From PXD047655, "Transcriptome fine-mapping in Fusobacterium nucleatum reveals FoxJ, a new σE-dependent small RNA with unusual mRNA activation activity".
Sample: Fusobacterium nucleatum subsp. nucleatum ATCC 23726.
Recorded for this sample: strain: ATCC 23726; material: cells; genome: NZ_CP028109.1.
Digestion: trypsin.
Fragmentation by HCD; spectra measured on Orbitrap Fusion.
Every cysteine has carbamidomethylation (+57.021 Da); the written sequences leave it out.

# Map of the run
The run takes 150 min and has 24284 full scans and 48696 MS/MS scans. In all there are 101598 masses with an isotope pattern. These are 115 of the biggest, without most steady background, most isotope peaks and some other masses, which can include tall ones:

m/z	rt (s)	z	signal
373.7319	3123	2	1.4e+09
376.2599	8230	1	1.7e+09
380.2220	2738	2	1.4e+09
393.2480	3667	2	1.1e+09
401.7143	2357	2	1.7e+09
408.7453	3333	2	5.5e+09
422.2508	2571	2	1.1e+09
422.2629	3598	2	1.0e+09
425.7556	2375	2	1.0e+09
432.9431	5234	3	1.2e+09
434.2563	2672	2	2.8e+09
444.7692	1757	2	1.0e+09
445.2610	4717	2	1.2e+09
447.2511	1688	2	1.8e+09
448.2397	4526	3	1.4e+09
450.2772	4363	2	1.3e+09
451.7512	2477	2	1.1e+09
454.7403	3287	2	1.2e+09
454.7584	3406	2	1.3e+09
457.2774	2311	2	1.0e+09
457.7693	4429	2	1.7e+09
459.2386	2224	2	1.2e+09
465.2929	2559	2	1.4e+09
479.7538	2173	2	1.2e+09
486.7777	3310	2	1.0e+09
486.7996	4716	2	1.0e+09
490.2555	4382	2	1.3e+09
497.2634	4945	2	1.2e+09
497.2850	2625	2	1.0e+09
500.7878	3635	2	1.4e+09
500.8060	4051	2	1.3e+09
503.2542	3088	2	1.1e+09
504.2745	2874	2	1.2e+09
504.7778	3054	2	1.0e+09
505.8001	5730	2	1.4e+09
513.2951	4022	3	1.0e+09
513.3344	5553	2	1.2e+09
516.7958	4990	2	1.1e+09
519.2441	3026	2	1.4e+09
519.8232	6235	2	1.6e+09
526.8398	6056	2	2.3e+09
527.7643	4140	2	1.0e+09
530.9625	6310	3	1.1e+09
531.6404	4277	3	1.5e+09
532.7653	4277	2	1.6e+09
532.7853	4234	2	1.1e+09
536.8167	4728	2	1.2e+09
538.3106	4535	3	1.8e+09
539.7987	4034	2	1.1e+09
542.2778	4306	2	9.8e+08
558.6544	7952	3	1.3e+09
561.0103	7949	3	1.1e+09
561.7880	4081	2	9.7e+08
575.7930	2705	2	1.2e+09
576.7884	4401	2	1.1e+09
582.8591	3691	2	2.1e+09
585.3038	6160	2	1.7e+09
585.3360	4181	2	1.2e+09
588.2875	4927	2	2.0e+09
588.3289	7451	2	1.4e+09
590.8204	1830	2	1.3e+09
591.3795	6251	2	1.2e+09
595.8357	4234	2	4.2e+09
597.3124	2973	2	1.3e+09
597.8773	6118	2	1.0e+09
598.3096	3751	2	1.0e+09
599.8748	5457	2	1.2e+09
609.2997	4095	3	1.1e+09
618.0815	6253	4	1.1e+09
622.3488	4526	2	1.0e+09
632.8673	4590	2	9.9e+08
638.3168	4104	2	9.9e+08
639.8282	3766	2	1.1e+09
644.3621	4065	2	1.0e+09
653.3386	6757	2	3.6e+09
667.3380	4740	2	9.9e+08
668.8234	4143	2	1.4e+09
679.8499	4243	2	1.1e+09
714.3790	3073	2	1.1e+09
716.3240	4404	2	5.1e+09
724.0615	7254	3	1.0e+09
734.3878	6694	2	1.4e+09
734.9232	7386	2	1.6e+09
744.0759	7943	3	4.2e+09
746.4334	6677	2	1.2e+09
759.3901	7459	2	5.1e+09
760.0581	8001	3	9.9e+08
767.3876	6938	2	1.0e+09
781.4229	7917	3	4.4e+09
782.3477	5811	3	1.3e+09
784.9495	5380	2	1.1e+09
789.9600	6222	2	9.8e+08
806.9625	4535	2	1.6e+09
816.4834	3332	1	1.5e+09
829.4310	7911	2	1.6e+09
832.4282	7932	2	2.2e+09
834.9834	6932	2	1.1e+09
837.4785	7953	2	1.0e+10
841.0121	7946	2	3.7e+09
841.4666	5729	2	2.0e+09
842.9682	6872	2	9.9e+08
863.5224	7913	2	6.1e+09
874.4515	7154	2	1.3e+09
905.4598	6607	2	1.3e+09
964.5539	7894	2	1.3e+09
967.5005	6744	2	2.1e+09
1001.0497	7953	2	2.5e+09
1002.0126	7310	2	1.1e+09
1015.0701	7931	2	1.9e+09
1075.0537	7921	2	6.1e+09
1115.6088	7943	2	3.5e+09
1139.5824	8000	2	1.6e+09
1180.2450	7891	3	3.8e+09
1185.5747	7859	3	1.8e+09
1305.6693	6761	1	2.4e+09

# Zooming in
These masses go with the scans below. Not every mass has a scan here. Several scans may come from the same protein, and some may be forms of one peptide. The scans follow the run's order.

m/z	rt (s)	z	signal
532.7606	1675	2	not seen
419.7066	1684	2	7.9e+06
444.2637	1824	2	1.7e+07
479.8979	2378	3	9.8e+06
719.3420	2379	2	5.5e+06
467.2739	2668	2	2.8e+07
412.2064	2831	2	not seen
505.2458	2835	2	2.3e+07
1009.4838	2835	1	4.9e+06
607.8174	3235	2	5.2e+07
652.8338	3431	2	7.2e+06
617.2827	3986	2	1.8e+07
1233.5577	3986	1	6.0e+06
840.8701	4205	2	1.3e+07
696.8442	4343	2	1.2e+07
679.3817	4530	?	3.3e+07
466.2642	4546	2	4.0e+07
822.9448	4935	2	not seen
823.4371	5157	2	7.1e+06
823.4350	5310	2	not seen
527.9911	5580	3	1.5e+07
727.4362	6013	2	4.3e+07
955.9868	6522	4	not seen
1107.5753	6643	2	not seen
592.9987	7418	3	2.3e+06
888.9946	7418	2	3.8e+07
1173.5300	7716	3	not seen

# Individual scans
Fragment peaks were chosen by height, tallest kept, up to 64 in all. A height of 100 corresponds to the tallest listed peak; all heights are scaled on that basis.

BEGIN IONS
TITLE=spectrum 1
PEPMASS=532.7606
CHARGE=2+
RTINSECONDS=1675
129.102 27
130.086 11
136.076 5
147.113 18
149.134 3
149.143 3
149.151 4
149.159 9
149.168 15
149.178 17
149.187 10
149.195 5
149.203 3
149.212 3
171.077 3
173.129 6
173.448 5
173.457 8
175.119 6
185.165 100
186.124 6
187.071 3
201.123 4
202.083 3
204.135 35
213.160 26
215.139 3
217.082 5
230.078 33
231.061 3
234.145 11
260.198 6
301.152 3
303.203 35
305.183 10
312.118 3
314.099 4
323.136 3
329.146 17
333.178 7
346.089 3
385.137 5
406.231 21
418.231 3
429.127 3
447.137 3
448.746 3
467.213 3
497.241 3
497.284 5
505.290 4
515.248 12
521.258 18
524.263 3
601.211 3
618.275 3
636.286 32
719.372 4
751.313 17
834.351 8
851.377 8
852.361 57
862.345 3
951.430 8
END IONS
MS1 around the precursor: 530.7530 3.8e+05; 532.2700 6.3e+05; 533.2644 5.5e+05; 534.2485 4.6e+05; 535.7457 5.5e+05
Leading candidate: LVTDN[Deamidated]DTASK, probability 99%
Source protein: Fluoroacetyl-CoA-specific thioesterase-like domain-containing protein (HMPREF0397_1564, D5REC9)
Matched peaks: 129.10 is y1-H2O | 130.09 is y1-NH3 | 147.11 is y1 | 173.13 is internal VT-CO | 185.17 is a2 | 201.12 is internal VT | 213.16 is b2 | 217.08 is internal TD | 231.06 is internal DN[Deamidated] | 234.15 is y2 | 305.18 is y3 | 346.09 is internal DN[Deamidated]D | 406.23 is y4 | 447.14 is internal TDN[Deamidated]D | 467.21 is y9-H2O²⁺ | 521.26 is y5 | 618.28 is y6-H2O | 636.29 is y6 | 751.31 is y7 | 834.35 is y8-H2O | 852.36 is y8 | 951.43 is y9

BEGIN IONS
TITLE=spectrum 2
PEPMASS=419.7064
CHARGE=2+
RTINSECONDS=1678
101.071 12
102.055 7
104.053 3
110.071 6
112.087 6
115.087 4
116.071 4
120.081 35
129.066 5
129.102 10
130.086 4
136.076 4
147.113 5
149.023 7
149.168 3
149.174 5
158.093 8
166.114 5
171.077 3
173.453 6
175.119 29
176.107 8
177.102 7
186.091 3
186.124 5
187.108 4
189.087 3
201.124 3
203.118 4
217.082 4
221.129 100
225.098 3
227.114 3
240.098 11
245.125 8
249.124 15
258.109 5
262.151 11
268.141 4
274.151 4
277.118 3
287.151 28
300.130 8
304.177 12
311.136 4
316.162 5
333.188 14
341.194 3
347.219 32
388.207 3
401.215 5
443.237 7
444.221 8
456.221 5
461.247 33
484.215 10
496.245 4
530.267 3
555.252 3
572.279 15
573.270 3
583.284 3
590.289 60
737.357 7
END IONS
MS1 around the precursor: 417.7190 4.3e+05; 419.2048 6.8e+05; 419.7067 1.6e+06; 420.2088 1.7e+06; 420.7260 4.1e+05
Leading candidate: TFEQASR, probability 99%
Source protein: Anaerobic ribonucleoside-triphosphate reductase (nrdD, D5RA83)
Matched peaks: 101.07 is imm(Q) | 102.06 is imm(E) | 112.09 is imm(R-NH3) | 120.08 is imm(F) | 158.09 is y1-NH3 | 175.12 is y1 | 221.13 is a2 | 240.10 is internal EQ-H2O | 245.13 is y2-NH3 | 249.12 is b2 | 258.11 is internal EQ | 262.15 is y2 | 277.12 is internal FE | 316.16 is y3-NH3 | 333.19 is y3 | 443.24 is y4-H2O | 444.22 is y4-NH3 | 461.25 is y4 | 572.28 is y5-H2O | 590.29 is y5 | 737.36 is y6

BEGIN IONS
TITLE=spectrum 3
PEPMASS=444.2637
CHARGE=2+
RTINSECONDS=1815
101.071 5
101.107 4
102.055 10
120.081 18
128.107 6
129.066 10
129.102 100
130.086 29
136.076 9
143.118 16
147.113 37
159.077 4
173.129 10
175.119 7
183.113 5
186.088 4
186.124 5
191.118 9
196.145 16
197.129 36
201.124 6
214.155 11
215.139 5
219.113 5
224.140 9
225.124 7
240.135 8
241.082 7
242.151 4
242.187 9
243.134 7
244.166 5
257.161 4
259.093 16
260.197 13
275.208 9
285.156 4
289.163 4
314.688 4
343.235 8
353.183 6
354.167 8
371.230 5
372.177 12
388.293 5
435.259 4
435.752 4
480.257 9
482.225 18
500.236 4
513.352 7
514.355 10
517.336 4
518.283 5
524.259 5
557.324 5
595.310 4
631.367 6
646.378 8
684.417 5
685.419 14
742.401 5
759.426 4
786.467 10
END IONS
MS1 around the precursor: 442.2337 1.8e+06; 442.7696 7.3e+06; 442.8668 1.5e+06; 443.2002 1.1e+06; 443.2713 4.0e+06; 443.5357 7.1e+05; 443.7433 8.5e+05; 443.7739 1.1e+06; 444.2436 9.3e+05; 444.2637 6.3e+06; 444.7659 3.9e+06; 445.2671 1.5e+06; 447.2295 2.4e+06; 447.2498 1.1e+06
Leading candidate: QIEELKK, probability 90%
Matched peaks: 101.07 is a1 | 101.11 is imm(K) | 102.06 is imm(E) | 129.10 is y1-H2O | 130.09 is y1-NH3 | 147.11 is y1 | 214.16 is a2 | 224.14 is b2-H2O | 225.12 is b2-NH3 | 242.15 is b2 | 275.21 is y2 | 314.69 is y5-H2O²⁺ | 353.18 is b3-H2O | 354.17 is b3-NH3 | 371.23 is y6-H2O²⁺ | 372.18 is internal IEE | 388.29 is y3 | 435.26 is prec-H2O²⁺ | 435.75 is prec-NH3²⁺ | 482.23 is b4-H2O | 500.24 is b4 | 517.34 is y4 | 595.31 is b5-H2O | 646.38 is y5

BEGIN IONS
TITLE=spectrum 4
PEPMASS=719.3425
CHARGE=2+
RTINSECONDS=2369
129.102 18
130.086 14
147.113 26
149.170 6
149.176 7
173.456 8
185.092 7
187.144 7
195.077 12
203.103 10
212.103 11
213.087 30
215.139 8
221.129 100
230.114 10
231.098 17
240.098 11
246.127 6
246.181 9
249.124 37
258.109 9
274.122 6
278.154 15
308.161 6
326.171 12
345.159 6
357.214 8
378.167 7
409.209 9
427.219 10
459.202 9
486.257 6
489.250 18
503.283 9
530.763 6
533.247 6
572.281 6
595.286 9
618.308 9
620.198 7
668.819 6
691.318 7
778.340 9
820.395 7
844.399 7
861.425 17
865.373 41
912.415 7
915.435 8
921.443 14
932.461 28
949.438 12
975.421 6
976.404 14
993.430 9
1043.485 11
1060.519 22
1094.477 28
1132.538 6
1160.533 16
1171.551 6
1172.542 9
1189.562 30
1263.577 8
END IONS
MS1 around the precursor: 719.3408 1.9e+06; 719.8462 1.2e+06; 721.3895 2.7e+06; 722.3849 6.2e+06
Compared with scan 2, the neutral mass is about 599.27 Da heavier. Recurring here: scan 2's b2. Moved by the same mass: that scan's y2 to 861.43 (y7 here), y3 to 932.46 (y8 here), y4 to 1060.52 (y9 here), y5 to 1189.56 (y10 here).
Leading candidate: TFEQASREPNMK, probability 99%
Source protein: Anaerobic ribonucleoside-triphosphate reductase (nrdD, D5RA83)
Matched peaks: 129.10 is y1-H2O | 130.09 is y1-NH3 | 147.11 is y1 | 212.10 is internal PN | 221.13 is a2 | 230.11 is internal EQ-CO | 240.10 is internal EQ-H2O | 249.12 is b2 | 258.11 is internal EQ | 278.15 is y2 | 378.17 is b3 | 489.25 is y4 | 530.76 is y9²⁺ | 595.29 is y10²⁺ | 668.82 is y11²⁺ | 820.40 is b7 | 844.40 is y7-NH3 | 861.43 is y7 | 915.44 is y8-NH3 | 921.44 is a8 | 932.46 is y8 | 949.44 is b8 | 1043.49 is y9-NH3 | 1060.52 is y9 | 1132.54 is a10 | 1160.53 is b10 | 1171.55 is y10-H2O | 1172.54 is y10-NH3 | 1189.56 is y10

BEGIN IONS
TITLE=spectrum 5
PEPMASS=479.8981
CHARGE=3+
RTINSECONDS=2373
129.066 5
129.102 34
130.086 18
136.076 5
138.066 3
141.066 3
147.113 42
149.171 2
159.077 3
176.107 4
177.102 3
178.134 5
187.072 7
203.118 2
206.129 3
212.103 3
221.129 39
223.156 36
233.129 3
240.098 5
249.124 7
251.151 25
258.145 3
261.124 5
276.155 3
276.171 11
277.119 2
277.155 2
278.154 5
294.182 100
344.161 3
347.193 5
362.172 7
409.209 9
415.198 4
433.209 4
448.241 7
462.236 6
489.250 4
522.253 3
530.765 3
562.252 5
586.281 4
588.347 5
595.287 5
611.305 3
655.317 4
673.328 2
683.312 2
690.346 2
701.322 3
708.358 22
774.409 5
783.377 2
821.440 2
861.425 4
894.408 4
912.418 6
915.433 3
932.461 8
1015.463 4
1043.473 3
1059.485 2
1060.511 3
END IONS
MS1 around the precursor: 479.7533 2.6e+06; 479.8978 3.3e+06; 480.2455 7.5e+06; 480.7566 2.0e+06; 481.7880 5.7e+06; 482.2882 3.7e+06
The same neutral mass as scan 4, at another charge and at about the same time. Shared peaks include scan 4's b2, y1, y2, y4, y7, y8, y9²⁺ and y10²⁺.
Leading candidate: TFEQASREPNMK, probability 99%
Source protein: Anaerobic ribonucleoside-triphosphate reductase (nrdD, D5RA83)
Matched peaks: 129.10 is y1-H2O | 130.09 is y1-NH3 | 147.11 is y1 | 221.13 is a2 | 249.12 is b2 | 261.12 is y2-NH3 | 278.15 is y2 | 489.25 is y4 | 522.25 is y9-NH3²⁺ | 530.77 is y9²⁺ | 586.28 is y10-H2O²⁺ | 595.29 is y10²⁺ | 861.43 is y7 | 915.43 is y8-NH3 | 932.46 is y8

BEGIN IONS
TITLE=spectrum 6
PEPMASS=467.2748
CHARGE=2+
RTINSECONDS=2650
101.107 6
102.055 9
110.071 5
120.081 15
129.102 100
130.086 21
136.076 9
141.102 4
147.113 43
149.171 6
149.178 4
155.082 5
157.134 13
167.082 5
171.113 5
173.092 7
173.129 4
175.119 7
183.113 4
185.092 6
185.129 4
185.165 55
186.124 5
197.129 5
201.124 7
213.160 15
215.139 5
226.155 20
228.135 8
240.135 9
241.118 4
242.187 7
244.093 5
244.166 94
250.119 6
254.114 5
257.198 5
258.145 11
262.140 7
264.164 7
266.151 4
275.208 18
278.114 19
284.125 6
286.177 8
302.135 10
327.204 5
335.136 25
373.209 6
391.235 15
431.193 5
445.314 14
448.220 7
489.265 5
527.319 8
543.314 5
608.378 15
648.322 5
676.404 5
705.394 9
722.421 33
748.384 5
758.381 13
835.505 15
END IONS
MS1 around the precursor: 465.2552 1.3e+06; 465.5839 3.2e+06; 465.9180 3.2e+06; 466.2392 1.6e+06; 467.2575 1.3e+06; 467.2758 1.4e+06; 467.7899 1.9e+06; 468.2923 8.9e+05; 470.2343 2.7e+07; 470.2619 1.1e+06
Leading candidate: KETAIFPK, probability 98%
Source protein: Anaerobic ribonucleoside-triphosphate reductase (nrdD, D5RA83)
Matched peaks: 101.11 is a1 | 102.06 is imm(E) | 120.08 is imm(F) | 129.10 is y1-H2O | 130.09 is y1-NH3 | 147.11 is y1 | 226.16 is y2-H2O | 240.14 is b2-H2O | 241.12 is b2-NH3 | 244.17 is y2 | 258.15 is b2 | 284.13 is internal ETA-H2O | 286.18 is internal TAI | 302.14 is internal ETA | 391.24 is y3 | 543.31 is b5 | 676.40 is y6
Further peaks fit a co-eluting peptide: VLNYGLKK/2 at m/z 467.79, with 213.16 is b2 | 275.21 is y2 | 327.20 is b3 | 445.31 is y4 | 608.38 is y5 | 722.42 is y6 | 835.51 is y7

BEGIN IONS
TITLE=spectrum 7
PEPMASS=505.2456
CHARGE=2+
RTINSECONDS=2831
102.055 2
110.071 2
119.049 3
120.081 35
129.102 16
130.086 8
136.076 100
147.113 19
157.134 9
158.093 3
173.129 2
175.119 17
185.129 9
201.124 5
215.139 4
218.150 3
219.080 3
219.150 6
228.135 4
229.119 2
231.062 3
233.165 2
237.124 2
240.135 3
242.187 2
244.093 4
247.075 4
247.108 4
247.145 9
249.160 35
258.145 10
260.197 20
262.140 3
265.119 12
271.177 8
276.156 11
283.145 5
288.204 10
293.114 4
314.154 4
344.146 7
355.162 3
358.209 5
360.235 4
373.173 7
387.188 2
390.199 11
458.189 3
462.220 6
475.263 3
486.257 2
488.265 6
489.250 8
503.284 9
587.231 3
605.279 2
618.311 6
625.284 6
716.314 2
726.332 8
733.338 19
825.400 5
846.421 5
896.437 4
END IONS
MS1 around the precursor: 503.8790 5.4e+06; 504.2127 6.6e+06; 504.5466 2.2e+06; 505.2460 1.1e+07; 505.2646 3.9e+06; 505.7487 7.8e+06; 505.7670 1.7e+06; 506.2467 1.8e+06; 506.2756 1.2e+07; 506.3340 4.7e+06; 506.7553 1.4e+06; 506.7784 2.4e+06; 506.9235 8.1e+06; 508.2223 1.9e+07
Leading candidate: YIDDLNEK, probability 99%
Source protein: Anaerobic ribonucleoside-triphosphate reductase (nrdD, D5RA83)
Matched peaks: 102.06 is imm(E) | 129.10 is y1-H2O | 130.09 is y1-NH3 | 136.08 is imm(Y) | 147.11 is y1 | 201.12 is internal ID-CO | 228.14 is internal LN | 229.12 is internal ID | 231.06 is internal DD | 244.09 is internal NE | 249.16 is a2 | 258.15 is y2-H2O | 276.16 is y2 | 344.15 is internal IDD | 373.17 is y3-NH3 | 390.20 is y3 | 458.19 is internal DDLN | 486.26 is y4-NH3 | 503.28 is y4 | 618.31 is y5 | 733.34 is y6 | 846.42 is y7

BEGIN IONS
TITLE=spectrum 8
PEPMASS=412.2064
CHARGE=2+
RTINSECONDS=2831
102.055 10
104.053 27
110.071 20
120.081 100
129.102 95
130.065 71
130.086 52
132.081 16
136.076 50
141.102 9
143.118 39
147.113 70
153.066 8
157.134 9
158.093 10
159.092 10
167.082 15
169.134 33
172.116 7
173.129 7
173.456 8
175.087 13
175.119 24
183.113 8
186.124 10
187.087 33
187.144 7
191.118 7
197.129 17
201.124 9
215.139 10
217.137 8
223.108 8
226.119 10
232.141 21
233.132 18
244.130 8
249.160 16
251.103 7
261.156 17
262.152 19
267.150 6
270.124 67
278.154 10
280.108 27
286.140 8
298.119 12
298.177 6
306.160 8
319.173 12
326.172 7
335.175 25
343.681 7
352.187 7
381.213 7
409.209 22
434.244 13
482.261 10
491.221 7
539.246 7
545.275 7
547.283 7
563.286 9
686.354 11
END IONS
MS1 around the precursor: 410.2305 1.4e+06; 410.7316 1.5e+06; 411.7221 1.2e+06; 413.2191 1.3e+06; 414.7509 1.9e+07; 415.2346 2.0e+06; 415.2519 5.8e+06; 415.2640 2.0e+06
Leading candidate: M[Oxidation]LEVGMK, probability 99%
Source protein: Fluoroacetyl-CoA-specific thioesterase-like domain-containing protein (HMPREF0397_1564, D5REC9)
Matched peaks: 102.06 is imm(E) | 104.05 is imm(M) | 129.10 is y1-H2O | 130.09 is y1-NH3 | 147.11 is y1 | 197.13 is b2-CH4SO | 233.13 is a2 | 278.15 is y2 | 326.17 is b3-CH4SO | 335.18 is y3 | 434.24 is y4 | 482.26 is b5-CH4SO | 545.28 is y5-H2O | 563.29 is y5

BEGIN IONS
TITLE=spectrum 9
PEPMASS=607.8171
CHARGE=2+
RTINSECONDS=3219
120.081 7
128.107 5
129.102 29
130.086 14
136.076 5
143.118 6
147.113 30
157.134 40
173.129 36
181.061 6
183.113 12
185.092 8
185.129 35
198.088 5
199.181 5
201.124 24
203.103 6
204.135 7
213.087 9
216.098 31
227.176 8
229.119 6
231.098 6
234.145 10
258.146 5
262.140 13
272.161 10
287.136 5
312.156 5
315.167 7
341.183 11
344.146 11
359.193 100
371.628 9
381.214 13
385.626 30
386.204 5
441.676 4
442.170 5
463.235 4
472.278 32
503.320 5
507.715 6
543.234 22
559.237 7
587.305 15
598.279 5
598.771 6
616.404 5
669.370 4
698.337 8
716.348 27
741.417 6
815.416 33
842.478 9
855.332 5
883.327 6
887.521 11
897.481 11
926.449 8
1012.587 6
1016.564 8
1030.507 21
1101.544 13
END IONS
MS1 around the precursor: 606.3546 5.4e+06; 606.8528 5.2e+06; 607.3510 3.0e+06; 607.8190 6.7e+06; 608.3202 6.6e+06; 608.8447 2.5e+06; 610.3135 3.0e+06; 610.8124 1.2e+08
Leading candidate: IASQVEDLPDK, probability 99%
Source protein: Anaerobic ribonucleoside-triphosphate reductase (nrdD, D5RA83)
Matched peaks: 129.10 is y1-H2O | 130.09 is y1-NH3 | 147.11 is y1 | 157.13 is a2 | 185.09 is internal PD-CO | 185.13 is b2 | 198.09 is internal SQ-H2O | 201.12 is internal VE-CO | 213.09 is internal PD | 216.10 is internal SQ | 229.12 is internal VE | 262.14 is y2 | 272.16 is b3 | 287.14 is internal ASQ | 315.17 is internal SQV | 341.18 is y3-H2O | 344.15 is internal VED | 359.19 is y3 | 386.20 is internal ASQV | 463.24 is y8-H2O²⁺ | 472.28 is y4 | 587.31 is y5 | 698.34 is y6-H2O | 716.35 is y6 | 815.42 is y7 | 926.45 is y8-NH3 | 1030.51 is y9 | 1101.54 is y10

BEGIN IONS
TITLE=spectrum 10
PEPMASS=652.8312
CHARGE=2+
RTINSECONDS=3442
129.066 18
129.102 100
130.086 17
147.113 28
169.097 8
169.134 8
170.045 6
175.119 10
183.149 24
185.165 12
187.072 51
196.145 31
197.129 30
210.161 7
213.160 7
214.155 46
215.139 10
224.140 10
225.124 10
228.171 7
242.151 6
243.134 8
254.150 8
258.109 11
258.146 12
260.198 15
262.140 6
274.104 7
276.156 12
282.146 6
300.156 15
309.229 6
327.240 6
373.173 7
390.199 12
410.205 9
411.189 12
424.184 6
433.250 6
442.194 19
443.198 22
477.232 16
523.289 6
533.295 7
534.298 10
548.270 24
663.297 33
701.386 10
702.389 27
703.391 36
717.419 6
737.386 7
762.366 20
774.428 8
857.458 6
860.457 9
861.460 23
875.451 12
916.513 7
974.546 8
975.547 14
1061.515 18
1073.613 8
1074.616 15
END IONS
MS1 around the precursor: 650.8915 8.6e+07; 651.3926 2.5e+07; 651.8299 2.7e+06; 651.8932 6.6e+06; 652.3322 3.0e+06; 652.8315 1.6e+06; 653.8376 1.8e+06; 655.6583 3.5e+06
Leading candidate: QIGELVDASNEK selected as M+2, probability 99%
Source protein: Anaerobic ribonucleoside-triphosphate reductase (nrdD, D5RA83)
Matched peaks: 129.10 is y1-H2O | 130.09 is y1-NH3 | 147.11 is y1 | 214.16 is a2 | 224.14 is b2-H2O | 225.12 is b2-NH3 | 242.15 is b2 | 258.15 is y2-H2O | 274.10 is internal DAS | 276.16 is y2 | 282.15 is b3-NH3 | 300.16 is internal IGE | 373.17 is y3-NH3 | 390.20 is y3 | 410.21 is b4-H2O | 411.19 is b4-NH3 | 477.23 is y4 | 523.29 is b5-H2O | 548.27 is y5 | 663.30 is y6 | 737.39 is b7-H2O | 762.37 is y7 | 875.45 is y8 | 1061.52 is y10

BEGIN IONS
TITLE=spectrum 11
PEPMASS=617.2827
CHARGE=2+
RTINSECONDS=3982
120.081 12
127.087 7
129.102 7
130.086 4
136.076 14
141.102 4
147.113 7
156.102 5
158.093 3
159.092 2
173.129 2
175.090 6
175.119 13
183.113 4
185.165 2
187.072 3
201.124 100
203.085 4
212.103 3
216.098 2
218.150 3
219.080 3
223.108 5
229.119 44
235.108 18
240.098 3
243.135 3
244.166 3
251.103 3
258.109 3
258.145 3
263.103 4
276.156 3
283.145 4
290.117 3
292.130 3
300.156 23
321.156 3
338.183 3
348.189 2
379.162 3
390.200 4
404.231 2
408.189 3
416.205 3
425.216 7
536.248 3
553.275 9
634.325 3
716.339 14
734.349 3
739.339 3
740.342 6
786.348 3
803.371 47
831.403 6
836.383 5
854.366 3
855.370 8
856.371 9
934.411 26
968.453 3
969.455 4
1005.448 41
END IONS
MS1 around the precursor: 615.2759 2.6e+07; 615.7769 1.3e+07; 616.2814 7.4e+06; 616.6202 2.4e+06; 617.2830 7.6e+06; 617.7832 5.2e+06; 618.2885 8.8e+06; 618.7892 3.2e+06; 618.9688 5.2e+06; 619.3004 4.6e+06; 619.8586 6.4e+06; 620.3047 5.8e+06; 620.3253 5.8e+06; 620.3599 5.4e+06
Leading candidate: DIAMSYQSYR, probability 99%
Source protein: Anaerobic ribonucleoside-triphosphate reductase (nrdD, D5RA83)
Matched peaks: 136.08 is imm(Y) | 158.09 is y1-NH3 | 175.09 is internal AM-CO | 175.12 is y1 | 201.12 is a2 | 203.09 is internal AM | 216.10 is internal QS | 219.08 is internal MS | 223.11 is internal SY-CO | 229.12 is b2 | 251.10 is internal SY | 290.12 is internal AMS | 292.13 is internal YQ | 300.16 is b3 | 321.16 is y2-NH3 | 338.18 is y2 | 379.16 is internal SYQ | 408.19 is y3-NH3 | 425.22 is y3 | 536.25 is y4-NH3 | 553.28 is y4 | 716.34 is y5 | 786.35 is y6-NH3 | 803.37 is y6 | 934.41 is y7 | 1005.45 is y8

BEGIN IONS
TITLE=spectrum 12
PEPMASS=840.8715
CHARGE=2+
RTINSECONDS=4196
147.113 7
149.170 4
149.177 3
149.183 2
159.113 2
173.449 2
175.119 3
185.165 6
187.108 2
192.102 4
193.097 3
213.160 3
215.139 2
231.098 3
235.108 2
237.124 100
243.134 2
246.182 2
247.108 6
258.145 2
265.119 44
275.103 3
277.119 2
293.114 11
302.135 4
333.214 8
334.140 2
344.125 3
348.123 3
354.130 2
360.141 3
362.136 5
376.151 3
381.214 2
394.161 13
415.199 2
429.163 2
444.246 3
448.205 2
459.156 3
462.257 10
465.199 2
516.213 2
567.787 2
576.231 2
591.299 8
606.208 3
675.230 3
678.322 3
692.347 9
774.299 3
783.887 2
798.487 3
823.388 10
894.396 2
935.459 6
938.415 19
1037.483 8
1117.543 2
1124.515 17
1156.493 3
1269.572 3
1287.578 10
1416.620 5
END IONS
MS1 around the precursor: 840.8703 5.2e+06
Leading candidate: TYEYSVDMTEESVK, probability 99%
Source protein: Anaerobic ribonucleoside-triphosphate reductase (nrdD, D5RA83)
Matched peaks: 147.11 is y1 | 159.11 is internal SV-CO | 187.11 is internal SV | 231.10 is internal TE | 237.12 is a2 | 246.18 is y2 | 247.11 is b2-H2O | 265.12 is b2 | 275.10 is internal YE-H2O | 293.11 is internal YE | 302.14 is internal SVD | 333.21 is y3 | 344.13 is internal MTE-H2O | 348.12 is internal DMT | 360.14 is internal TEE | 362.14 is internal MTE | 376.15 is b3-H2O | 394.16 is b3 | 444.25 is y4-H2O | 462.26 is y4 | 465.20 is internal YSVD | 591.30 is y5 | 692.35 is y6 | 823.39 is y7 | 938.42 is y8 | 1037.48 is y9 | 1124.52 is y10 | 1269.57 is y11-H2O | 1287.58 is y11 | 1416.62 is y12

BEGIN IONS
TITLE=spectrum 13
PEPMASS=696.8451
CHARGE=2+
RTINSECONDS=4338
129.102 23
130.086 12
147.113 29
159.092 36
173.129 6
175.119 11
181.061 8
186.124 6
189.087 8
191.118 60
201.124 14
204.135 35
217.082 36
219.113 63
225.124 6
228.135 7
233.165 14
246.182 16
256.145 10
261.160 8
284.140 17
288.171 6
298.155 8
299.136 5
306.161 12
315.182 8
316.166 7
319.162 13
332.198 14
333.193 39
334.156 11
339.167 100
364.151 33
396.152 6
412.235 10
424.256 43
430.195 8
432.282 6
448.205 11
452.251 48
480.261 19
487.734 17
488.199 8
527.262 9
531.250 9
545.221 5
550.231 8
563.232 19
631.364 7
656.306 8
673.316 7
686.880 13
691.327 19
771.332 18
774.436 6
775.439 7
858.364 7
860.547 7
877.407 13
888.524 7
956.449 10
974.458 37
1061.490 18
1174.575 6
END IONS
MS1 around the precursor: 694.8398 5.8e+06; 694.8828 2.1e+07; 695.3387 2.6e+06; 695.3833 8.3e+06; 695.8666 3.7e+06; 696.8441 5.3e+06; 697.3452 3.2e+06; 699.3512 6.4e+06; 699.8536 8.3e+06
Leading candidate: AFLSPWKDEN[Deamidated]GK, probability 99%
Source protein: Anaerobic ribonucleoside-triphosphate reductase (nrdD, D5RA83)
Matched peaks: 129.10 is y1-H2O | 130.09 is y1-NH3 | 147.11 is y1 | 159.09 is imm(W) | 173.13 is internal LS-CO | 186.12 is y2-H2O | 191.12 is a2 | 201.12 is internal LS | 204.14 is y2 | 219.11 is b2 | 233.17 is internal FL-CO | 256.15 is internal PW-CO | 261.16 is internal FL | 284.14 is internal PW | 315.18 is internal WK | 319.16 is y3 | 332.20 is b3 | 412.24 is internal PWK | 430.20 is y4-H2O | 448.21 is y4 | 487.73 is y8²⁺ | 488.20 is internal KDEN[Deamidated] | 527.26 is internal PWKD | 531.25 is y9²⁺ | 545.22 is y5-H2O | 563.23 is y5 | 656.31 is internal PWKDE | 673.32 is y6-H2O | 691.33 is y6 | 771.33 is internal PWKDEN[Deamidated] | 877.41 is y7 | 956.45 is y8-H2O | 974.46 is y8 | 1061.49 is y9 | 1174.58 is y10

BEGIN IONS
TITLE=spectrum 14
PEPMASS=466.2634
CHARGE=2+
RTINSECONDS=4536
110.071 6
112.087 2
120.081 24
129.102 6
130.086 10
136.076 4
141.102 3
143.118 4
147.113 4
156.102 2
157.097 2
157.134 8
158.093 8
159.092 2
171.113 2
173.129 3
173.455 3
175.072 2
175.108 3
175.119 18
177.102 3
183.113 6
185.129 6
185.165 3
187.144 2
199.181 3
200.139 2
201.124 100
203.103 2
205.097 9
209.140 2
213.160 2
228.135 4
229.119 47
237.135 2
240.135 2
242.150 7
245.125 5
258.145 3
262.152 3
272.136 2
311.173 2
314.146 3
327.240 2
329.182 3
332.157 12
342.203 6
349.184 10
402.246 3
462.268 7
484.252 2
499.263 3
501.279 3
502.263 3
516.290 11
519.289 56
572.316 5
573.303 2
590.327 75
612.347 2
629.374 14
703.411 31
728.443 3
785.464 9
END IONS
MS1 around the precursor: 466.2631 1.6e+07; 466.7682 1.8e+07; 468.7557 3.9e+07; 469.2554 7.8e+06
Leading candidate: DLLAGISSR, probability 99%
Source protein: Anaerobic ribonucleoside-triphosphate reductase (nrdD, D5RA83)
Matched peaks: 112.09 is imm(R-NH3) | 143.12 is internal GI-CO | 157.13 is internal LA-CO | 158.09 is y1-NH3 | 171.11 is internal GI | 175.07 is internal SS | 175.12 is y1 | 185.13 is internal LA | 201.12 is a2 | 229.12 is b2 | 240.14 is internal GIS-H2O | 242.15 is internal LAG | 245.13 is y2-NH3 | 258.15 is internal GIS | 262.15 is y2 | 329.18 is internal AGIS | 332.16 is y3-NH3 | 342.20 is b3 | 349.18 is y3 | 462.27 is y4 | 501.28 is y5-H2O | 502.26 is y5-NH3 | 519.29 is y5 | 572.32 is y6-H2O | 573.30 is y6-NH3 | 590.33 is y6 | 703.41 is y7

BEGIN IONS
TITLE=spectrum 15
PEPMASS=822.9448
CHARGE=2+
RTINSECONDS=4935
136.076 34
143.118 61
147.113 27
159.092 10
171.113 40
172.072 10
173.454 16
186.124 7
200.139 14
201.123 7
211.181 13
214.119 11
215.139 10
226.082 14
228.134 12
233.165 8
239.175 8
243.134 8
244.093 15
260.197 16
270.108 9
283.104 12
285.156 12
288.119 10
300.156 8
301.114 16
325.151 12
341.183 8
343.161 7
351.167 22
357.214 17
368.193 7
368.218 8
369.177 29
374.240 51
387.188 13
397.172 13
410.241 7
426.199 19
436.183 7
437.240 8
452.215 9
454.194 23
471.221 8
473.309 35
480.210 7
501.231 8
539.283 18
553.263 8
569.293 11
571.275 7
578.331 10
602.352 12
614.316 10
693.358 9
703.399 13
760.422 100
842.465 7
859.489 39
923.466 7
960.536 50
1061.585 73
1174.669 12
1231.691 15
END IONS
Leading candidate: GLENGLTTVGTEVNIK, probability 99%
Source protein: Fluoroacetyl-CoA-specific thioesterase-like domain-containing protein (HMPREF0397_1564, D5REC9)
Matched peaks: 143.12 is a2 | 147.11 is y1 | 171.11 is b2 | 172.07 is internal NG | 186.12 is internal VN-CO | 200.14 is internal NI-CO | 201.12 is internal TV | 214.12 is internal VN | 215.14 is internal LT | 226.08 is internal EN-H2O | 228.13 is internal NI | 243.13 is internal LE | 244.09 is internal EN | 260.20 is y2 | 270.11 is internal GTE-H2O | 283.10 is internal ENG-H2O | 285.16 is internal NGL | 288.12 is internal GTE | 300.16 is b3 | 301.11 is internal ENG | 325.15 is internal EVN-H2O | 343.16 is internal EVN | 357.21 is y3-NH3 | 374.24 is y3 | 387.19 is internal VGTE | 397.17 is b4-NH3 | 454.19 is b5-NH3 | 471.22 is b5 | 473.31 is y4 | 602.35 is y5 | 703.40 is y6 | 760.42 is y7 | 842.47 is y8-NH3 | 859.49 is y8 | 960.54 is y9 | 1061.59 is y10 | 1174.67 is y11 | 1231.69 is y12

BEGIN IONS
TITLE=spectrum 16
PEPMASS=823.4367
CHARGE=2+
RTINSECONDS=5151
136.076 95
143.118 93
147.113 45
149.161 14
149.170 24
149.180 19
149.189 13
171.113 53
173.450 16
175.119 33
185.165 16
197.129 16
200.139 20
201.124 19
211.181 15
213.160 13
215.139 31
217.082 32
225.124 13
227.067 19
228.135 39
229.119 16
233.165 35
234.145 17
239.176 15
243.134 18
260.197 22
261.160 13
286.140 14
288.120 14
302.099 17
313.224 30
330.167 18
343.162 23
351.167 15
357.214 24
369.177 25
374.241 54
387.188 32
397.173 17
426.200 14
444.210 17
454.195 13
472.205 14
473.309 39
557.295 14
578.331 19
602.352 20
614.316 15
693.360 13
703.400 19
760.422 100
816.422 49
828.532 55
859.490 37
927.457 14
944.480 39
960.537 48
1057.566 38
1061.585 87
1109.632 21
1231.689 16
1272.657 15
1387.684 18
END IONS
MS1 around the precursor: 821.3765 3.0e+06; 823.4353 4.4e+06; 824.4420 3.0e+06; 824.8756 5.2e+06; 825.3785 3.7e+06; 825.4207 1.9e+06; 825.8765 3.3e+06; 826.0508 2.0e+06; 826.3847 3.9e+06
Relative to scan 15, the neutral mass is about 0.98 Da heavier. Shared peaks include that scan's y4, y5, y6, y7, y8, y9, y10 and y12. Shifted by that mass: scan 15's b5 to 472.21.
Leading candidate: GLEN[Deamidated]GLTTVGTEVNIK, probability 98%
Source protein: Fluoroacetyl-CoA-specific thioesterase-like domain-containing protein (HMPREF0397_1564, D5REC9)
Matched peaks: 143.12 is a2 | 147.11 is y1 | 171.11 is b2 | 197.13 is internal LT-H2O | 200.14 is internal NI-CO | 201.12 is internal TV | 215.14 is internal LT | 225.12 is internal LE-H2O | 228.14 is internal NI | 229.12 is internal EV | 243.13 is internal LE | 260.20 is y2 | 286.14 is internal N[Deamidated]GL | 288.12 is internal GTE | 302.10 is internal EN[Deamidated]G | 330.17 is internal TEV | 343.16 is internal EVN | 357.21 is y3-NH3 | 374.24 is y3 | 387.19 is internal N[Deamidated]GLT | 397.17 is b4-H2O | 444.21 is a5 | 454.20 is b5-H2O | 472.21 is b5 | 473.31 is y4 | 602.35 is y5 | 703.40 is y6 | 760.42 is y7 | 859.49 is y8 | 960.54 is y9 | 1061.59 is y10 | 1231.69 is y12

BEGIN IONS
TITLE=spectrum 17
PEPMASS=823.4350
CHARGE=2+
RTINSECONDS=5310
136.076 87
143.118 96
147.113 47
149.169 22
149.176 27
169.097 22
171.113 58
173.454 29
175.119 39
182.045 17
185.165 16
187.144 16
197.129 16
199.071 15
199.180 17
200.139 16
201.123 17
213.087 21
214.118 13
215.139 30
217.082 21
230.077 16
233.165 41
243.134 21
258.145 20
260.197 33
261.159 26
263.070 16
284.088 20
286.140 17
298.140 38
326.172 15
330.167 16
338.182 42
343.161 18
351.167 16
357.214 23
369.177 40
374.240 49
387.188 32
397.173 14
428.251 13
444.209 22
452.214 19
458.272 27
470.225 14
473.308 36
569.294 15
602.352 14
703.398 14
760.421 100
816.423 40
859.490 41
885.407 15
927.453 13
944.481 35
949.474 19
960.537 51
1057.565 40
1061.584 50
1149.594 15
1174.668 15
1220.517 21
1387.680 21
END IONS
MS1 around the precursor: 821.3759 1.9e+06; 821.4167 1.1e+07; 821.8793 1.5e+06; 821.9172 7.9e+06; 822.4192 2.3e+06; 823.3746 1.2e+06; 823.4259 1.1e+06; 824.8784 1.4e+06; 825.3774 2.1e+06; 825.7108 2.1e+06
The same precursor as scan 16, but 3 min later. The peaks in common include scan 16's y3, y4, y5, y6, y7, y8, y9 and y10.
Leading candidate: GLEN[Deamidated]GLTTVGTEVNIK, probability 95%
Source protein: Fluoroacetyl-CoA-specific thioesterase-like domain-containing protein (HMPREF0397_1564, D5REC9)
Matched peaks: 143.12 is a2 | 147.11 is y1 | 171.11 is b2 | 258.15 is internal TVG | 260.20 is y2 | 286.14 is internal N[Deamidated]GL | 330.17 is internal TEV | 343.16 is internal EVN | 357.21 is y3-NH3 | 374.24 is y3 | 387.19 is internal N[Deamidated]GLT | 397.17 is b4-H2O | 444.21 is internal TEVN | 473.31 is y4 | 602.35 is y5 | 703.40 is y6 | 760.42 is y7 | 859.49 is y8 | 960.54 is y9 | 1061.58 is y10 | 1174.67 is y11

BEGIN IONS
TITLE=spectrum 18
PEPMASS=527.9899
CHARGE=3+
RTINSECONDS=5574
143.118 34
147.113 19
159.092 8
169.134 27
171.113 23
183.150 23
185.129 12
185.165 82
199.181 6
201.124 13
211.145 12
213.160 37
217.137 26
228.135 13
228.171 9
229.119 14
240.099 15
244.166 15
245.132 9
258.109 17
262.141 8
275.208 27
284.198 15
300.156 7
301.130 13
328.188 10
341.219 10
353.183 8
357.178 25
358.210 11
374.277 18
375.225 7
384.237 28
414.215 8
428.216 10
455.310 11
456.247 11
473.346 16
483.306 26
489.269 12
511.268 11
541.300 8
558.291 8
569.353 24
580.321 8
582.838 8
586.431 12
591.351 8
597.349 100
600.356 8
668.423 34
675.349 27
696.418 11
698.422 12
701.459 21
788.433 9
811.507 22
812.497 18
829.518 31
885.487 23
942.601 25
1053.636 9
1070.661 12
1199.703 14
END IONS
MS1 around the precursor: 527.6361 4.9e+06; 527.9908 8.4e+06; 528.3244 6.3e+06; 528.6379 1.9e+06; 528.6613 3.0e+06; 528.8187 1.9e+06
Leading candidate: VLAVEQIQDIVVKK, probability 99%
Source protein: Anaerobic ribonucleoside-triphosphate reductase (nrdD, D5RA83)
Matched peaks: 147.11 is y1 | 185.17 is a2 | 213.16 is b2 | 275.21 is y2 | 284.20 is b3 | 300.16 is internal AVE | 328.19 is internal DIV | 357.18 is internal VEQ | 374.28 is y3 | 428.22 is internal AVEQ | 456.25 is internal QDIV | 473.35 is y4 | 586.43 is y5 | 591.35 is y10-H2O²⁺ | 600.36 is y10²⁺ | 701.46 is y6 | 811.51 is y7-H2O | 812.50 is y7-NH3 | 829.52 is y7 | 942.60 is y8 | 1053.64 is y9-NH3 | 1070.66 is y9 | 1199.70 is y10
Further peaks fit a co-eluting peptide: RGVAVNVPIWNLDK/3 at m/z 527.64, with 262.14 is y2 | 375.23 is y3 | 384.24 is b4 | 483.31 is b5 | 489.27 is y4 | 597.35 is b6 | 675.35 is y5 | 696.42 is b7 | 788.43 is y6 | 885.49 is y7

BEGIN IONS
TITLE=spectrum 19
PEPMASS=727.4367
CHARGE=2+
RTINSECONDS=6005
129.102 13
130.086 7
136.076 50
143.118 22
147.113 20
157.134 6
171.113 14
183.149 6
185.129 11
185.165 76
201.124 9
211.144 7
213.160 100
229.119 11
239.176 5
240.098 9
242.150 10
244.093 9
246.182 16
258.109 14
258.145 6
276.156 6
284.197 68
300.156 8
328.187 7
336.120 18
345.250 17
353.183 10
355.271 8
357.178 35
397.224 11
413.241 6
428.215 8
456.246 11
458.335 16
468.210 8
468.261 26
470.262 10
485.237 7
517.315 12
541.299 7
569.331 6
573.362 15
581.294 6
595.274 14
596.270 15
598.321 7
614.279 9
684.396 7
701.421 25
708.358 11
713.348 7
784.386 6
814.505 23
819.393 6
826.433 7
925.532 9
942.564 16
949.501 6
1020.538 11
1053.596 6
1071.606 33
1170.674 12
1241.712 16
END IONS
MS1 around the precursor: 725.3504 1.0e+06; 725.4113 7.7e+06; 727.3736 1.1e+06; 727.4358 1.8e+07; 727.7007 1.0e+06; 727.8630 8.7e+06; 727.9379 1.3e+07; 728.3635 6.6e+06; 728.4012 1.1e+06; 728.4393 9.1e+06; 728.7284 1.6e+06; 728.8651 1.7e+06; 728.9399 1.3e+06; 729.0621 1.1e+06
Relative to scan 18, the neutral mass is about 128.09 Da lighter. Recurring here: that scan's b2, b3 and y1. Shifted by that mass: scan 18's y3 to 246.18 (y2 here), y4 to 345.25 (y3 here), y5 to 458.34 (y4 here), y6 to 573.36 (y5 here), y7 to 701.42 (y6 here).
Leading candidate: VLAVEQIQDIVVK, probability 99%
Source protein: Anaerobic ribonucleoside-triphosphate reductase (nrdD, D5RA83)
Matched peaks: 129.10 is y1-H2O | 130.09 is y1-NH3 | 143.12 is internal AV-CO | 147.11 is y1 | 157.13 is internal LA-CO | 171.11 is internal AV | 185.13 is internal LA | 185.17 is a2 | 201.12 is internal VE-CO | 213.16 is b2 | 229.12 is internal VE | 240.10 is internal EQ-H2O | 242.15 is internal QI | 244.09 is internal QD | 246.18 is y2 | 258.11 is internal EQ | 284.20 is b3 | 300.16 is internal AVE | 328.19 is internal DIV | 345.25 is y3 | 357.18 is internal VEQ | 413.24 is internal LAVE | 428.22 is internal AVEQ | 456.25 is internal QDIV | 458.34 is y4 | 470.26 is internal VEQI | 485.24 is internal QIQD | 573.36 is y5 | 684.40 is y6-NH3 | 701.42 is y6 | 814.51 is y7 | 925.53 is y8-NH3 | 942.56 is y8 | 1053.60 is y9-H2O | 1071.61 is y9 | 1170.67 is y10 | 1241.71 is y11

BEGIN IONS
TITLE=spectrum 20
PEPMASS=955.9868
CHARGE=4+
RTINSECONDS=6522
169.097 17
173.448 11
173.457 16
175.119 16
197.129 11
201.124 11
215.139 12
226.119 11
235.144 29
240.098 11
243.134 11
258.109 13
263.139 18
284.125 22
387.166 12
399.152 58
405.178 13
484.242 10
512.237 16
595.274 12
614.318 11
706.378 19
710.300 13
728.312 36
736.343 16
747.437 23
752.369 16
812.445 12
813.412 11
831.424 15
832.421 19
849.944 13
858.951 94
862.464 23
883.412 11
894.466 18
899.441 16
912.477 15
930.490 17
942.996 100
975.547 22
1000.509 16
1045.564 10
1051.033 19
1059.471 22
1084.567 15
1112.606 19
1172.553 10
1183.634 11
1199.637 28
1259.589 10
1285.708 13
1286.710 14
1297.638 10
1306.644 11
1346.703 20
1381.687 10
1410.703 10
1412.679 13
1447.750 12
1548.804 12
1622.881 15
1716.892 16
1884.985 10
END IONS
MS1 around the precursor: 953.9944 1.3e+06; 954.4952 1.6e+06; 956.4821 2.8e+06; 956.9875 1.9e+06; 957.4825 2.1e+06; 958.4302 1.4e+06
Leading candidate: none found

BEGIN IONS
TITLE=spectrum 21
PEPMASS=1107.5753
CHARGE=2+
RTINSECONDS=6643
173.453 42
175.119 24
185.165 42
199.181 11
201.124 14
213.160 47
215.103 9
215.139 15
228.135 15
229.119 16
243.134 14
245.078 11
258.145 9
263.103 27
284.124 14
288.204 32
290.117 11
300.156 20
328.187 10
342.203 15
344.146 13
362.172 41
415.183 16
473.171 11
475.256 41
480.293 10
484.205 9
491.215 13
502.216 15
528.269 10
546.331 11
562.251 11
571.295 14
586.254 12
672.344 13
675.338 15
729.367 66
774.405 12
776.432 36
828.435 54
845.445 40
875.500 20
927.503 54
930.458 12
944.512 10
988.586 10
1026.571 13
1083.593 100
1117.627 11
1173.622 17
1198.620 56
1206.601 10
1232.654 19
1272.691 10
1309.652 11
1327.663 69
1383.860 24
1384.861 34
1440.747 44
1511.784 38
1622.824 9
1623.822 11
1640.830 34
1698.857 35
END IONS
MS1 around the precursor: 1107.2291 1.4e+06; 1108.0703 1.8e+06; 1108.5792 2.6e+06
Leading candidate: LVFDVEALEDGVVVGTGTHTR, probability 99%
Source protein: Fluoroacetyl-CoA-specific thioesterase-like domain-containing protein (HMPREF0397_1564, D5REC9)
Matched peaks: 175.12 is y1 | 185.17 is a2 | 201.12 is internal VE-CO | 213.16 is b2 | 215.10 is internal DV | 215.14 is internal LE-CO | 229.12 is internal VE | 243.13 is internal LE | 245.08 is internal ED | 258.15 is internal VGT | 263.10 is internal FD | 300.16 is internal VEA | 344.15 is internal DVE | 362.17 is internal VFD | 415.18 is internal DVEA | 475.26 is b4 | 491.22 is internal FDVE | 571.30 is y5 | 672.34 is y6 | 729.37 is y7 | 774.41 is b7 | 828.44 is y8 | 927.50 is y9 | 1026.57 is y10 | 1083.59 is y11 | 1198.62 is y12 | 1309.65 is y13-H2O | 1327.66 is y13 | 1440.75 is y14 | 1511.78 is y15 | 1622.82 is y16-H2O | 1623.82 is y16-H2O+i | 1640.83 is y16

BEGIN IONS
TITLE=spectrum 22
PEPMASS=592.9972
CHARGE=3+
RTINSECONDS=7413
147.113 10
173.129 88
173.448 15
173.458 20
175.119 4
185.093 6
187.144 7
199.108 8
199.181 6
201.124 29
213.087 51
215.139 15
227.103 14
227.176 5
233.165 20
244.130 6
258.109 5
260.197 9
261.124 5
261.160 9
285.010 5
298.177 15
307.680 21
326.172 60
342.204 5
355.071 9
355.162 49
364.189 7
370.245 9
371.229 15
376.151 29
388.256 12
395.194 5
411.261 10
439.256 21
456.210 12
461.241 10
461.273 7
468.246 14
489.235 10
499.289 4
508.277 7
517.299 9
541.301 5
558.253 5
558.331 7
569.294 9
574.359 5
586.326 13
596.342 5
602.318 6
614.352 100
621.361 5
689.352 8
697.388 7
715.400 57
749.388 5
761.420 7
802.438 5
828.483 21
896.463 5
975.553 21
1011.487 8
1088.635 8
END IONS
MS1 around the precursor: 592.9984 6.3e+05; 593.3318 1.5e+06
Leading candidate: SIYPDILFITPEQLK, probability 99%
Source protein: Anaerobic ribonucleoside-triphosphate reductase (nrdD, D5RA83)
Matched peaks: 147.11 is y1 | 173.13 is a2 | 185.09 is internal PD-CO | 187.14 is internal IT-CO | 199.11 is internal TP | 199.18 is internal IL-CO | 201.12 is b2 | 213.09 is internal PD | 215.14 is internal IT | 227.10 is internal PE | 227.18 is internal IL | 233.17 is internal LF-CO | 258.11 is internal EQ | 260.20 is y2 | 261.12 is internal YP | 261.16 is internal LF | 307.68 is y5²⁺ | 326.17 is internal PDI | 342.20 is internal DIL | 355.16 is internal PEQ | 364.19 is b3 | 370.25 is y3-H2O | 371.23 is y3-NH3 | 376.15 is internal YPD | 388.26 is y3 | 439.26 is internal PDIL | 456.21 is internal TPEQ | 461.24 is b4 | 468.25 is internal PEQL | 489.24 is internal IYPD | 499.29 is y4-H2O | 517.30 is y4 | 558.25 is b5-H2O | 586.33 is internal PDILF | 596.34 is y5-H2O | 614.35 is y5 | 689.35 is b6 | 697.39 is y6-H2O | 715.40 is y6 | 802.44 is b7 | 828.48 is y7 | 975.55 is y8 | 1088.64 is y9

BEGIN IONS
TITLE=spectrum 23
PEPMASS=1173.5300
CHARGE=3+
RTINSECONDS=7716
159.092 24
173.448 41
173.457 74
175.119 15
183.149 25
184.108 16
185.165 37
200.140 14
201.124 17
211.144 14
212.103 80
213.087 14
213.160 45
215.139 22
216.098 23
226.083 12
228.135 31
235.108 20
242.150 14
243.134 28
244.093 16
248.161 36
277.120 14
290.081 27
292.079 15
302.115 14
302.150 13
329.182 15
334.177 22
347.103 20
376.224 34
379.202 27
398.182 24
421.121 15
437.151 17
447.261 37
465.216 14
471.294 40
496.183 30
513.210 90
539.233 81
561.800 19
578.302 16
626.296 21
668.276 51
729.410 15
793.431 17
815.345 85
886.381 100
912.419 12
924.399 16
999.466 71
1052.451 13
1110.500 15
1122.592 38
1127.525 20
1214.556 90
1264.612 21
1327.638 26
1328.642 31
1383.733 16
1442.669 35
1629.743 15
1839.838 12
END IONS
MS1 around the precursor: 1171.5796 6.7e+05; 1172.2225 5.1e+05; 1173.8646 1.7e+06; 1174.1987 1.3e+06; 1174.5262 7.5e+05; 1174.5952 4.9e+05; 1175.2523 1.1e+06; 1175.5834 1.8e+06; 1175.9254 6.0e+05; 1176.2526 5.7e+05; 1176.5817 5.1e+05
Leading candidate: IVYAMCEGLNLNEGDPNWDISQLAFECMTK, probability 99%
Source protein: Anaerobic ribonucleoside-triphosphate reductase (nrdD, D5RA83)
Matched peaks: 159.09 is imm(W) | 184.11 is internal PN-CO | 185.17 is a2 | 200.14 is internal LN-CO | 201.12 is internal IS | 212.10 is internal PN | 213.09 is internal DP | 213.16 is b2 | 216.10 is internal SQ | 226.08 is internal NE-H2O | 228.14 is internal LN | 235.11 is internal YA | 242.15 is internal QL | 244.09 is internal NE | 248.16 is y2 | 277.12 is internal FE | 290.08 is internal CE | 292.08 is internal MC | 302.12 is internal WD | 329.18 is internal ISQ | 334.18 is internal VYA | 347.10 is internal CEG | 376.22 is b3 | 379.20 is y3 | 398.18 is internal PNW | 421.12 is internal MCE | 437.15 is internal FEC | 447.26 is b4 | 465.22 is internal VYAM | 513.21 is internal DPNW | 539.23 is y4 | 578.30 is b5 | 626.30 is internal PNWDI | 668.28 is y5 | 815.35 is y6 | 886.38 is y7 | 924.40 is b8 | 999.47 is y8 | 1110.50 is y9-NH3 | 1127.53 is y9 | 1214.56 is y10 | 1264.61 is b11 | 1327.64 is y11 | 1328.64 is y11+i | 1442.67 is y12 | 1839.84 is y15

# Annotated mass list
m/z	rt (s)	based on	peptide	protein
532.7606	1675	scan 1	LVTDN[Deamidated]DTASK	Fluoroacetyl-CoA-specific thioesterase-like domain-containing protein (D5REC9)
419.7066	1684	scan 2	TFEQASR	nrdD
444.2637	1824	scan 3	QIEELKK	-
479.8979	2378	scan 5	TFEQASREPNMK	nrdD
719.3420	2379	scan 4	TFEQASREPNMK	nrdD
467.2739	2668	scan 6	KETAIFPK	nrdD
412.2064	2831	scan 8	M[Oxidation]LEVGMK	Fluoroacetyl-CoA-specific thioesterase-like domain-containing protein (D5REC9)
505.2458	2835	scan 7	YIDDLNEK	nrdD
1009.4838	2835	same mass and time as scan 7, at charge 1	YIDDLNEK	nrdD
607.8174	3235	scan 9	IASQVEDLPDK	nrdD
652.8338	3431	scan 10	QIGELVDASNEK selected as M+2	nrdD
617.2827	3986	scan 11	DIAMSYQSYR	nrdD
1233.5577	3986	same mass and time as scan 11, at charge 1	DIAMSYQSYR	nrdD
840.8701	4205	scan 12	TYEYSVDMTEESVK	nrdD
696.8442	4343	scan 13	AFLSPWKDEN[Deamidated]GK	nrdD
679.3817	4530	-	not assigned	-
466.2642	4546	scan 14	DLLAGISSR	nrdD
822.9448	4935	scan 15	GLENGLTTVGTEVNIK	Fluoroacetyl-CoA-specific thioesterase-like domain-containing protein (D5REC9)
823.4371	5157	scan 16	GLEN[Deamidated]GLTTVGTEVNIK	Fluoroacetyl-CoA-specific thioesterase-like domain-containing protein (D5REC9)
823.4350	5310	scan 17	GLEN[Deamidated]GLTTVGTEVNIK	Fluoroacetyl-CoA-specific thioesterase-like domain-containing protein (D5REC9)
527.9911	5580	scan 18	VLAVEQIQDIVVKK	nrdD
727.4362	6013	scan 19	VLAVEQIQDIVVK	nrdD
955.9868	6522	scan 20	not assigned	-
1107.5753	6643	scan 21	LVFDVEALEDGVVVGTGTHTR	Fluoroacetyl-CoA-specific thioesterase-like domain-containing protein (D5REC9)
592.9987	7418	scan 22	SIYPDILFITPEQLK	nrdD
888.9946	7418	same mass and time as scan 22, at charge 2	SIYPDILFITPEQLK	nrdD
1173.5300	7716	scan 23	IVYAMCEGLNLNEGDPNWDISQLAFECMTK	nrdD

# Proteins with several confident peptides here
- Scans 1, 8, 15, 16, 17 and 21: 4 peptides of Fluoroacetyl-CoA-specific thioesterase-like domain-containing protein (HMPREF0397_1564, D5REC9). These scans cover residues 1-7, 13-22, 51-66 and 91-111 of its 127 residues.
- Scans 2, 4, 5, 6, 7, 9, 10, 11, 12, 13, 14, 18, 19, 22 and 23: 14 peptides of Anaerobic ribonucleoside-triphosphate reductase (nrdD, D5RA83). These scans cover residues 26-37, 42-66, 74-83, 99-110, 128-136, 247-254, 278-291, 345-397 and 409-420 of its 728 residues.